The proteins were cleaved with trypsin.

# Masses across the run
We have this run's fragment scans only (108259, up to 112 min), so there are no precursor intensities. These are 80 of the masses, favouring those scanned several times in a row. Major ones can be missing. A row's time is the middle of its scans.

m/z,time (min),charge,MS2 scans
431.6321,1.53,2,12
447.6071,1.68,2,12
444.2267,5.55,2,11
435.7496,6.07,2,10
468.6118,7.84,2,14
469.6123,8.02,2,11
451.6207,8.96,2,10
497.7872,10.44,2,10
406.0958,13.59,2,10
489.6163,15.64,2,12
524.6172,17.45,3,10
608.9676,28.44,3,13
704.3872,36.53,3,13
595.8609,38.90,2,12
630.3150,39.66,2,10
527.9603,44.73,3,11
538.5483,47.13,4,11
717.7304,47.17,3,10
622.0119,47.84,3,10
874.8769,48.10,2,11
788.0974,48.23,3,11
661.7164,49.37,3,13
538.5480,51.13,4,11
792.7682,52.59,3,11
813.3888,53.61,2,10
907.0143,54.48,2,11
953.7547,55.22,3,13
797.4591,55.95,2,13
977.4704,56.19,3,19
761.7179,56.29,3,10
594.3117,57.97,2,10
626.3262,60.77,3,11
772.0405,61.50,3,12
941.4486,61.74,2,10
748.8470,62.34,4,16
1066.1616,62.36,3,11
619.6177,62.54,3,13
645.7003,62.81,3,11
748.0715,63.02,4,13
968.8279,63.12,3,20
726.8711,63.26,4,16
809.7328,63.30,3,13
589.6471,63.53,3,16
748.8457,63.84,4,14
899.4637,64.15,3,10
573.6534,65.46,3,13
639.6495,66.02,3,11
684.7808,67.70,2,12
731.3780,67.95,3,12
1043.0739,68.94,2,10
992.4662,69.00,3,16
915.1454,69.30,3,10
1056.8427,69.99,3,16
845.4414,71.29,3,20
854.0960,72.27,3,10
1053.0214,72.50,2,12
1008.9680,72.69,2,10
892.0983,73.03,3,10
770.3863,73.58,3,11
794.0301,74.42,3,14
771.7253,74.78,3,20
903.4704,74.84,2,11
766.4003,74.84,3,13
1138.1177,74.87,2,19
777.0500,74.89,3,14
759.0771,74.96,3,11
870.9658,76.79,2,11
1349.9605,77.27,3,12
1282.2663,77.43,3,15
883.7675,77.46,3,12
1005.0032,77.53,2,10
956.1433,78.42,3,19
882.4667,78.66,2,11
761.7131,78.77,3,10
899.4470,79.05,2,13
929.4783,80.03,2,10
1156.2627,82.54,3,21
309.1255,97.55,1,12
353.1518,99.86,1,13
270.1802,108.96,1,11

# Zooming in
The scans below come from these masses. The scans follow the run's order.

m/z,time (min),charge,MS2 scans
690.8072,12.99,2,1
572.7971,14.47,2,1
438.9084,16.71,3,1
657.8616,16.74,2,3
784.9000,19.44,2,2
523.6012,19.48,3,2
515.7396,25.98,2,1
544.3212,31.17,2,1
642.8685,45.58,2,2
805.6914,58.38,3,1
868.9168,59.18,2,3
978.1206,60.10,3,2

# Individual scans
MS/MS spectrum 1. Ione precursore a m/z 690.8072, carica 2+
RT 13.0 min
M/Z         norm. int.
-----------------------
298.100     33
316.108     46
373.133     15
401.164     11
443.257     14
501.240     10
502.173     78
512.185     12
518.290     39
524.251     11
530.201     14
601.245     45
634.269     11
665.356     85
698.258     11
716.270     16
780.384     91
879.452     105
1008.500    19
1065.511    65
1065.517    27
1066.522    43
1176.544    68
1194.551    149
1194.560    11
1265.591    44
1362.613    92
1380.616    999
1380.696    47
Assignments: 298.100 [b3-H2O], 316.108 [b3], 373.133 [b4], 401.164 [int(GEVD)], 443.257 [y4-H2O], 502.173 [b5], 518.290 [y5], 524.251 [y10-H2O^2], 601.245 [b6], 665.356 [y6], 698.258 [b7-H2O], 716.270 [b7], 780.384 [y7], 879.452 [y8], 1008.500 [y9], 1065.517 [y10], 1176.544 [y11-H2O], 1194.560 [y11], 1265.591 [y12], 1380.616 [parent]
Proposed peptides:
1. DAEGEVDFGEGKK	high, 99%

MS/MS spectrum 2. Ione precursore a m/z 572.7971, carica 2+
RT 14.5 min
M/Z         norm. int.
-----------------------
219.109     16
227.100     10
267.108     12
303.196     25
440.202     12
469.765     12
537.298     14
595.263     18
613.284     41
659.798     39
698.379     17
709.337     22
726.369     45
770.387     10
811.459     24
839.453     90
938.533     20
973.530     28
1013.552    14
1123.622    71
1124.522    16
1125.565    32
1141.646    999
Assignments: 537.298 [y4]
Proposed peptides:
1. EVIEHLYNK	low, 55%

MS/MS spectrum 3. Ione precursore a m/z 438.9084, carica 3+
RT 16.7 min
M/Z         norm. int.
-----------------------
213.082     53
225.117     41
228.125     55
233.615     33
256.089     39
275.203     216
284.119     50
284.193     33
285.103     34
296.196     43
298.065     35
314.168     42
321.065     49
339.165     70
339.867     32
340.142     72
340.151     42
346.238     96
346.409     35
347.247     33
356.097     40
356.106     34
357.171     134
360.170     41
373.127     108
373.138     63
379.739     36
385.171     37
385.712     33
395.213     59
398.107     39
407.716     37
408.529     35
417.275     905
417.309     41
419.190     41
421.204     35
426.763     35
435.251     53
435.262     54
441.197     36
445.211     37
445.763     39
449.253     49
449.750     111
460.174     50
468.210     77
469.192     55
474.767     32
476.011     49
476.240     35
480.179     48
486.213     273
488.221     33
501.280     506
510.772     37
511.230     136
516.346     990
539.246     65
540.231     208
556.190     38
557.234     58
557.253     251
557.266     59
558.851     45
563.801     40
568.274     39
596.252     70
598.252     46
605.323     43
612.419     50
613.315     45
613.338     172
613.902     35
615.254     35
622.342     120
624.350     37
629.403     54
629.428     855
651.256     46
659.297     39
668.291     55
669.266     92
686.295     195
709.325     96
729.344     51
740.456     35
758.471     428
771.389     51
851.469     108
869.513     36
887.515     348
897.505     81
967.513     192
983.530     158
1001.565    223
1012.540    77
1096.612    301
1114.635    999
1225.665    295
Assignments: 275.203 [y2], 284.193 [int(LVA)], 314.168 [b3], 339.165 [int(ELN-H2O)], 346.238 [y3], 357.171 [int(ELN)], 379.739 [y7^2], 417.275 [y4], 435.251 [y8-H2O^2], 486.213 [int(ELNE)], 501.280 [y9^2], 516.346 [y5], 539.246 [b5-H2O], 540.231 [b5-NH3], 557.253 [b5], 613.338 [y11-H2O^2], 622.342 [y11^2], 629.428 [y6], 668.291 [b6-H2O], 669.266 [b6-NH3], 686.295 [b6], 740.456 [y7-H2O], 758.471 [y7], 887.515 [y8], 1001.565 [y9], 1114.635 [y10], 1225.665 [y11-H2O]
Proposed peptides:
1. AELNEELVAAKK	high, 99%

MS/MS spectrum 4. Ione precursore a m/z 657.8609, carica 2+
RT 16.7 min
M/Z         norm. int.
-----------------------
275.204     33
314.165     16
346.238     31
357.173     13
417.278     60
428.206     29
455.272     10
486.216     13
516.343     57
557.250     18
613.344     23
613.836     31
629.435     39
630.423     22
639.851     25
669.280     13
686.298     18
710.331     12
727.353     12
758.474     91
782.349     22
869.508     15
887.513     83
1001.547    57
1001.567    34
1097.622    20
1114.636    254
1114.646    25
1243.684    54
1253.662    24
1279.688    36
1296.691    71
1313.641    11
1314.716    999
Same neutral mass as scan 3, at another charge and at about the same time. The peaks in common include that scan's y3, y4, y5, y6, y7, y8, y9 and y10.
Assignments: 275.204 [y2], 314.165 [b3], 346.238 [y3], 357.173 [int(ELN)], 417.278 [y4], 428.206 [b4], 486.216 [int(ELNE)], 516.343 [y5], 557.250 [b5], 613.344 [y11-H2O^2], 613.836 [y11-NH3^2], 629.435 [y6], 669.280 [b6-NH3], 686.298 [b6], 758.474 [y7], 782.349 [b7-NH3], 869.508 [y8-H2O], 887.513 [y8], 1001.567 [y9], 1097.622 [y10-NH3], 1114.646 [y10], 1243.684 [y11], 1314.716 [parent]
Proposed peptides:
1. AELNEELVAAKK	high, 99%

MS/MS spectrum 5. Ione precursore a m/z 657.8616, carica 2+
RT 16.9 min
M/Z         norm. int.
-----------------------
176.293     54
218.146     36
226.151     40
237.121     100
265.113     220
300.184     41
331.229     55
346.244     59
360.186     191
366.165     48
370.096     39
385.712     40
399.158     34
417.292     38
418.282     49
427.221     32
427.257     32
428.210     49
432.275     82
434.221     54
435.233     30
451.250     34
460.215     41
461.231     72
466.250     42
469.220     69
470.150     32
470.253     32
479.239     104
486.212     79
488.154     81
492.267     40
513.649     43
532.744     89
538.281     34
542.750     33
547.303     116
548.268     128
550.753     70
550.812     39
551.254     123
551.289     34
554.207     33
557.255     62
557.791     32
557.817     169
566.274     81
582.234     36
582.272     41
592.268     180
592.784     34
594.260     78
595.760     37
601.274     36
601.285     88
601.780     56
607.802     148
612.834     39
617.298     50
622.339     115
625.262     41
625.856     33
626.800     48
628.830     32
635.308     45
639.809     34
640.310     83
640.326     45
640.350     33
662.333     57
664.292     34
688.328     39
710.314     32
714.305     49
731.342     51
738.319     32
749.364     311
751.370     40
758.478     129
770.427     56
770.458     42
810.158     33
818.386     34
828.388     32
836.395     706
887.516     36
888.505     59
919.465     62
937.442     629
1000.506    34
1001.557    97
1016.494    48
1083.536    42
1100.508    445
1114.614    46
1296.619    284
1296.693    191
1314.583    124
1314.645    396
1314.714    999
Assignments: 346.244 [y3], 428.210 [b4], 557.255 [b5], 557.817 [y10^2], 622.339 [y11^2], 758.478 [y7], 887.516 [y8], 1001.557 [y9], 1314.714 [parent]
Proposed peptides:
1. AELNEELVAAKK	low, 45%

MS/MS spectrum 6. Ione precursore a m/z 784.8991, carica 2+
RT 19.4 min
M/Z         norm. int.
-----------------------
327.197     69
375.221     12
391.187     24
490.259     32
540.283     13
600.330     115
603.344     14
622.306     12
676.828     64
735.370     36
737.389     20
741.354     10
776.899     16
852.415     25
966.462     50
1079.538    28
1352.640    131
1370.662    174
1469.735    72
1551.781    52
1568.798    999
Assignments: 327.197 [b3], 375.221 [y3], 490.259 [b4], 540.283 [y9^2], 600.330 [y5], 603.344 [b5], 676.828 [y11-H2O^2], 735.370 [y12^2], 737.389 [y6], 852.415 [y7], 966.462 [y8], 1079.538 [y9], 1352.640 [y11-H2O], 1370.662 [y11], 1469.735 [y12], 1568.798 [parent]
Proposed peptides:
1. VVQYLNDHPQVEK	high, 99%

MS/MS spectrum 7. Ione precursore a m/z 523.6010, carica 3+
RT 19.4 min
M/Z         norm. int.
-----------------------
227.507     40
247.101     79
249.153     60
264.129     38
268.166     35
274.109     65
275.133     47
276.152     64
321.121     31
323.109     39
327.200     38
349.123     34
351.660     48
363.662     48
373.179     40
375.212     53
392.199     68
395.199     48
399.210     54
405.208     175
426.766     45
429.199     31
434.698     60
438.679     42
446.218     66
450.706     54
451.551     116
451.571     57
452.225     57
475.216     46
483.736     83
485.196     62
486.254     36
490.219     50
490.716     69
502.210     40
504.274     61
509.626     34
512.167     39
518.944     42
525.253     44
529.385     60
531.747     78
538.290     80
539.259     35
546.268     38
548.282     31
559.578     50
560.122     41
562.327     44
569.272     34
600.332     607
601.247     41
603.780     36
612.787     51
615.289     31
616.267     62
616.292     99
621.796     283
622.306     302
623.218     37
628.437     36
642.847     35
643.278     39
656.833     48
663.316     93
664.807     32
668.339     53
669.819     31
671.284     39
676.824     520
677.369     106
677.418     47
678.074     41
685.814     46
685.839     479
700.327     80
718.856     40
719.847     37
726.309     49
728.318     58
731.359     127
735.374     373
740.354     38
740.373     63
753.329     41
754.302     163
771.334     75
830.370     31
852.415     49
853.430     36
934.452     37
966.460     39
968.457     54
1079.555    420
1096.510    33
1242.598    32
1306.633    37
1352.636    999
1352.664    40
The same neutral mass as scan 6, in a different charge state and at about the same time. Recurring here: that scan's b3, y5, y7, y8, y9 and y12^2.
Assignments: 276.152 [y2], 327.200 [b3], 475.216 [y8-NH3^2], 483.736 [y8^2], 486.254 [y4-NH3], 525.253 [b9-NH3^2], 600.332 [y5], 676.824 [y11-H2O^2], 685.839 [y11^2], 735.374 [y12^2], 852.415 [y7], 966.460 [y8], 1079.555 [y9], 1242.598 [y10], 1352.664 [y11-H2O]
Proposed peptides:
1. VVQYLNDHPQVEK	high, 99%

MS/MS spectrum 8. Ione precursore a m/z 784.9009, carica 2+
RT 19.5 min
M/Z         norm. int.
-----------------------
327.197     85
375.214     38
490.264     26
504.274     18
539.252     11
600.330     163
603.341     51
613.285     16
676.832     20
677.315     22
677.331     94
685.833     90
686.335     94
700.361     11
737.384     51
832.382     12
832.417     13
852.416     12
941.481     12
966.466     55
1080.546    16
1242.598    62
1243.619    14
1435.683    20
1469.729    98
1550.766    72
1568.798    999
The same precursor as scan 6 and at about the same time. Shared peaks include scan 6's b4, b5, y3, y5, y6, y7, y8 and y12.
Assignments: 327.197 [b3], 375.214 [y3], 490.264 [b4], 504.274 [int(VQYL)], 600.330 [y5], 603.341 [b5], 613.285 [y10-NH3^2], 676.832 [y11-H2O^2], 677.331 [y11-NH3^2], 685.833 [y11^2], 686.335 [y11^2+i], 700.361 [b6-NH3], 737.384 [y6], 832.417 [b7], 852.416 [y7], 966.466 [y8], 1242.598 [y10], 1469.729 [y12], 1568.798 [parent]
Proposed peptides:
1. VVQYLNDHPQVEK	high, 99%

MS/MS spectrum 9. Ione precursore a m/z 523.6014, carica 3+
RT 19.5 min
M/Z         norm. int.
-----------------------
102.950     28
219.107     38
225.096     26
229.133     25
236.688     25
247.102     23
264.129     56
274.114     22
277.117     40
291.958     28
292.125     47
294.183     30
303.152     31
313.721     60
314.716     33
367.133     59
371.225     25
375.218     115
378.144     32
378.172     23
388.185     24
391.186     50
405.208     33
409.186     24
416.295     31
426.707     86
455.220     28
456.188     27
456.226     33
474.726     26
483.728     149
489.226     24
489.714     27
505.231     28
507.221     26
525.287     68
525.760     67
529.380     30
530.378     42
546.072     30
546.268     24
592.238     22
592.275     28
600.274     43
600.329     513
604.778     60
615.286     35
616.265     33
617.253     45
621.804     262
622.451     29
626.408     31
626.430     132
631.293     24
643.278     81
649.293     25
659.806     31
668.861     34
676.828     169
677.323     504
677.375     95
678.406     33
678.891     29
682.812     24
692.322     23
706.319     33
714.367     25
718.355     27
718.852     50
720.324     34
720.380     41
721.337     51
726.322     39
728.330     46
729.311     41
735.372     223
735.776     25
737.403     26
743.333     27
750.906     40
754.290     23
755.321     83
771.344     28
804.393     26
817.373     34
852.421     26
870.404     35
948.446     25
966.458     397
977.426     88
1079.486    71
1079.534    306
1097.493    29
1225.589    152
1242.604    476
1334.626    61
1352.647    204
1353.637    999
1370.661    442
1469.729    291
Same precursor as scan 7 and at about the same time. Recurring here: that scan's y5, y7, y8, y8^2, y9, y10 and y12^2.
Assignments: 292.125 [int(QY)], 367.133 [int(NDH)], 375.218 [y3], 405.208 [int(QYL)], 426.707 [y7^2], 474.726 [y8-H2O^2], 483.728 [y8^2], 600.329 [y5], 621.804 [y10^2], 676.828 [y11-H2O^2], 677.323 [y11-NH3^2], 720.380 [y6-NH3], 735.372 [y12^2], 737.403 [y6], 852.421 [y7], 948.446 [y8-H2O], 966.458 [y8], 1079.534 [y9], 1225.589 [y10-NH3], 1242.604 [y10], 1352.647 [y11-H2O], 1353.637 [y11-NH3], 1370.661 [y11], 1469.729 [y12]
Proposed peptides:
1. VVQYLNDHPQVEK	high, 99%

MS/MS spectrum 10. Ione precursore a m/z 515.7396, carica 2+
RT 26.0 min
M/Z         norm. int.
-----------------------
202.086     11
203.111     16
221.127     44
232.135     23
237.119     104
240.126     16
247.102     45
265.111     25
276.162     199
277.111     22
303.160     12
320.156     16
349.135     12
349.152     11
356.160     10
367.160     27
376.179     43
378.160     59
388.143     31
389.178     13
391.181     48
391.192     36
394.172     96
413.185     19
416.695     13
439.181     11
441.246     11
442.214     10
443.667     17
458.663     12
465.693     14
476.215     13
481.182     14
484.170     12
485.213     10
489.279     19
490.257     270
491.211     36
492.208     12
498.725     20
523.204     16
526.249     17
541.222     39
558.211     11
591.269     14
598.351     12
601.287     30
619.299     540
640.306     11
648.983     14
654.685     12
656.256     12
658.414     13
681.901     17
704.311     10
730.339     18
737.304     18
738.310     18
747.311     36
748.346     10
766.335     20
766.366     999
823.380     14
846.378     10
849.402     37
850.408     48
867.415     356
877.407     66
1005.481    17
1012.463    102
Assignments: 237.119 [a2], 247.102 [b2-H2O], 265.111 [b2], 276.162 [y2], 378.160 [int(TFE)], 391.192 [y3], 394.172 [b3-H2O], 490.257 [y4], 491.211 [int(FEVD)], 523.204 [b4-H2O], 541.222 [b4], 601.287 [y5-H2O], 619.299 [y5], 737.304 [b6-H2O], 748.346 [y6-H2O], 766.366 [y6], 849.402 [y7-H2O], 867.415 [y7]
Proposed peptides:
1. YTFEVDTR	high, 99%

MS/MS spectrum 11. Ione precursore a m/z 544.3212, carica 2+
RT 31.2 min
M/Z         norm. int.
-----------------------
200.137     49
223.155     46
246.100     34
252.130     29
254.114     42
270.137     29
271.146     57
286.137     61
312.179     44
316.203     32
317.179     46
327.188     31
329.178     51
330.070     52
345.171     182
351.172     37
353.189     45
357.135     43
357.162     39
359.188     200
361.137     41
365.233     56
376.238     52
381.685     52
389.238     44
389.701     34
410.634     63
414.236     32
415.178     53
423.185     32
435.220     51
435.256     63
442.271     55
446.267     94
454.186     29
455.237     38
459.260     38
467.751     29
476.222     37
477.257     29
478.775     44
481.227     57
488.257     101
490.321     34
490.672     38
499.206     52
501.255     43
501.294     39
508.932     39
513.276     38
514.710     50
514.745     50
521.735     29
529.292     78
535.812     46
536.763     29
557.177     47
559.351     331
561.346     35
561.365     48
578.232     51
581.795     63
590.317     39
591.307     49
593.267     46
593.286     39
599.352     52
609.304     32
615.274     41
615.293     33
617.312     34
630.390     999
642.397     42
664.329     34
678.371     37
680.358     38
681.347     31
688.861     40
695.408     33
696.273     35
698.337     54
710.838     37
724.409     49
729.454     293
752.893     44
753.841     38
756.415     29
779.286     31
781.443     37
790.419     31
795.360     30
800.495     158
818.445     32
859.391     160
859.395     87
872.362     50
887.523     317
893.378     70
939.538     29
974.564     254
Assignments: 329.178 [int(SAVA)], 345.171 [int(SSAV)], 359.188 [b4], 365.233 [y7^2], 435.256 [y9-H2O^2], 446.267 [y4], 478.775 [y10-H2O^2], 529.292 [b6], 535.812 [parent-NH3^2], 559.351 [y5], 630.390 [y6], 695.408 [b8-H2O], 729.454 [y7], 800.495 [y8], 887.523 [y9], 974.564 [y10]
Proposed peptides:
1. ISSAVALATVR	high, 99%

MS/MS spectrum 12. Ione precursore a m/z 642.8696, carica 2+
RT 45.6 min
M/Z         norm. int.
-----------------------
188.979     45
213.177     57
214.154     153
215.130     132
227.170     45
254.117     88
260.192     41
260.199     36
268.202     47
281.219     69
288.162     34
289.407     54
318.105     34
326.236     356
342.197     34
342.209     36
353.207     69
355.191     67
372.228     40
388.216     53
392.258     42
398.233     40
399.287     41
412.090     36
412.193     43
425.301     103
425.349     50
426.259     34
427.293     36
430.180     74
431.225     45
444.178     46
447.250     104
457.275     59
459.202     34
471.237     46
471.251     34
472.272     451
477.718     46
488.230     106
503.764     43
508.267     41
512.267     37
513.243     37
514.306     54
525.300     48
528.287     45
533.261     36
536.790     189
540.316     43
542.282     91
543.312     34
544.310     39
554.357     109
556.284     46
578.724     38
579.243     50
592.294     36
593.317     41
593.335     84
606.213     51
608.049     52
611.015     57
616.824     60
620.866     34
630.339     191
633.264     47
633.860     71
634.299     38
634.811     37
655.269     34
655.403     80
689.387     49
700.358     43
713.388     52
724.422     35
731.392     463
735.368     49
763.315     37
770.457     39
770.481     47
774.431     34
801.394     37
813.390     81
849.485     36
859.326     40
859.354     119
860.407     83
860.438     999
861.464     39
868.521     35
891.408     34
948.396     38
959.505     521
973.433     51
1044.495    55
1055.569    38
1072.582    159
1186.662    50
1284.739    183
Assignments: 260.199 [y2], 471.251 [y9-H2O^2], 472.272 [y4], 525.300 [y5-H2O], 528.287 [y10-NH3^2], 536.790 [y10^2], 543.312 [y5], 554.357 [b5], 593.335 [y11^2], 630.339 [y6], 633.860 [parent-H2O^2], 655.403 [b6], 713.388 [y7-H2O], 724.422 [b7-H2O], 731.392 [y7], 860.438 [y8], 959.505 [y9], 1055.569 [y10-NH3], 1072.582 [y10], 1284.739 [parent]
Proposed peptides:
1. VLLVETSAPDIK	high, 99%

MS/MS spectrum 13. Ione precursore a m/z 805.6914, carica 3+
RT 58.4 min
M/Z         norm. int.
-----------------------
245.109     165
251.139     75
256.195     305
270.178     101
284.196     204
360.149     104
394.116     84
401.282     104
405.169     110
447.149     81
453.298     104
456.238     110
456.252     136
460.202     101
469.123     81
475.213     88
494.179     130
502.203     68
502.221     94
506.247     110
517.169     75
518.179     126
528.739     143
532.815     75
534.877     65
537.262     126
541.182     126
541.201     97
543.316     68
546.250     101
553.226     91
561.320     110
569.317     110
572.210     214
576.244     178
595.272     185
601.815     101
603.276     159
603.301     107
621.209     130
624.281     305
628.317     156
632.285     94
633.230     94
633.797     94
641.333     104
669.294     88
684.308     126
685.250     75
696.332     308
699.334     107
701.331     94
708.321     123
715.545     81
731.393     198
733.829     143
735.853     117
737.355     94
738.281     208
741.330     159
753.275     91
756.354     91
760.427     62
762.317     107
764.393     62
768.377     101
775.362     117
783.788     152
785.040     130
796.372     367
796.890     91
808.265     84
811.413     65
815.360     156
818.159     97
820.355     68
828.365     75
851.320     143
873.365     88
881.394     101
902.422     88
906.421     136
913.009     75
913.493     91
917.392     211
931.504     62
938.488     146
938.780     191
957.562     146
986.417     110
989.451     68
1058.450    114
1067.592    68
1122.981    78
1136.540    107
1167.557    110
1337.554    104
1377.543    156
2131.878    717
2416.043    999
Assignments: 284.196 [b2], 456.252 [b4], 624.281 [y10-NH3^2], 737.355 [y6-H2O], 741.330 [y12-NH3^2], 815.360 [y13^2], 902.422 [y7], 917.392 [b8], 1122.981 [y19^2], 1136.540 [y9], 2131.878 [y18]
Proposed peptides:
1. [+57.0215]-IIGDNTDMYAQAYFDYDSKK	very low, 35%

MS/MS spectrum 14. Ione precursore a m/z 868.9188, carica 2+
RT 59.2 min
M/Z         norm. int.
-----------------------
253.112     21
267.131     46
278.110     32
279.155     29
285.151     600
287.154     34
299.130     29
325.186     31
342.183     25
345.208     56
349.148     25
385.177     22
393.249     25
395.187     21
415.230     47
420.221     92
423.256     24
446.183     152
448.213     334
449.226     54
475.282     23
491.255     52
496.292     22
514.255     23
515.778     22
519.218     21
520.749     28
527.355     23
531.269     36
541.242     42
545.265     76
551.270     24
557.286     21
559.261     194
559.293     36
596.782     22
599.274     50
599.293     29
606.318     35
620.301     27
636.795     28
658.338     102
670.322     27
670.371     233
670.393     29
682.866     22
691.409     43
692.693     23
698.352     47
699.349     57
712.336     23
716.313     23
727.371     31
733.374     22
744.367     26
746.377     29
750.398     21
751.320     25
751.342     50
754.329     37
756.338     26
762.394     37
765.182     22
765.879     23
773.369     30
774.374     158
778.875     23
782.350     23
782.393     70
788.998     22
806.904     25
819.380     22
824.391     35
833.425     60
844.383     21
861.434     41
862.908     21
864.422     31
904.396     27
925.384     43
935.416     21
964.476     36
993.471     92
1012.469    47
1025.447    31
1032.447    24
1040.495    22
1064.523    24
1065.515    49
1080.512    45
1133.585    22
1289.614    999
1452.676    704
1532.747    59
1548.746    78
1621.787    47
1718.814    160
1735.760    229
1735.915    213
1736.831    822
Assignments: 299.130 [b3-H2O], 345.208 [y3], 446.183 [b4], 531.269 [a5], 559.261 [b5], 658.338 [b6], 670.371 [y6], 756.338 [b7-NH3], 765.879 [y13-H2O^2], 773.369 [b7], 833.425 [y7], 904.396 [b8], 964.476 [y8], 1548.746 [y13], 1736.831 [parent]
Proposed peptides:
1. STQELVDMYPDLTPK	medium, 80%

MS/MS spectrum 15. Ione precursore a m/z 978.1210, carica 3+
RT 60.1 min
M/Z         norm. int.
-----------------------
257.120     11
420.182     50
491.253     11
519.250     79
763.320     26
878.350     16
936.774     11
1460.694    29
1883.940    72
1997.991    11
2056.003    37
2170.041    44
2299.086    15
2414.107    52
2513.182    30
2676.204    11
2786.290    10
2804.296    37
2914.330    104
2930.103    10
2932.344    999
Assignments: 257.120 [b3], 420.182 [b4], 519.250 [b5], 763.320 [b7], 878.350 [b8], 1460.694 [y12], 1883.940 [y16], 1997.991 [y17], 2170.041 [y19], 2299.086 [y20], 2414.107 [y21], 2513.182 [y22], 2676.204 [y23], 2786.290 [y24-H2O], 2804.296 [y24], 2932.344 [parent]
Proposed peptides:
1. GAQYVDEDGNPNLVTDEHAEVIDYIR	fairly high, 90%

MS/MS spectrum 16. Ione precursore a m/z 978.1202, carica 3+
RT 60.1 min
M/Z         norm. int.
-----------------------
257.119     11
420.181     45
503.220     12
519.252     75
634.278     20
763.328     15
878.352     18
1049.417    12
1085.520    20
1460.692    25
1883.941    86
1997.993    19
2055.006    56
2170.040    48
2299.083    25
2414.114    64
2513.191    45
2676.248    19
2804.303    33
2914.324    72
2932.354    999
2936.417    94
Same precursor as scan 15 and at about the same time. Recurring here: scan 15's y16, y17, y19, y20, y21, y22, y23 and y24.
Assignments: 420.181 [b4], 519.252 [b5], 634.278 [b6], 763.328 [b7], 878.352 [b8], 1049.417 [b10], 1085.520 [y19^2], 1460.692 [y12], 1883.941 [y16], 1997.993 [y17], 2055.006 [y18], 2170.040 [y19], 2299.083 [y20], 2414.114 [y21], 2513.191 [y22], 2676.248 [y23], 2804.303 [y24], 2932.354 [parent]
Proposed peptides:
1. GAQYVDEDGNPNLVTDEHAEVIDYIR	fairly high, 90%

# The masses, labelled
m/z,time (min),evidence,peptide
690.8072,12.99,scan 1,DAEGEVDFGEGKK
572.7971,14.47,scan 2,EVIEHLYNK (uncertain)
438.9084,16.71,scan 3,AELNEELVAAKK
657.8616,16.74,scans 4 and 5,AELNEELVAAKK
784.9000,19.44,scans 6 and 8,VVQYLNDHPQVEK
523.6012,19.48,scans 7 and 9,VVQYLNDHPQVEK
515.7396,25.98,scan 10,YTFEVDTR
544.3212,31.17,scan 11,ISSAVALATVR
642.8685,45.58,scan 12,VLLVETSAPDIK
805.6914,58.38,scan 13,[+57.0215]-IIGDNTDMYAQAYFDYDSKK (only a guess)
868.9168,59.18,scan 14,STQELVDMYPDLTPK (uncertain)
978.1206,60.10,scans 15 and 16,GAQYVDEDGNPNLVTDEHAEVIDYIR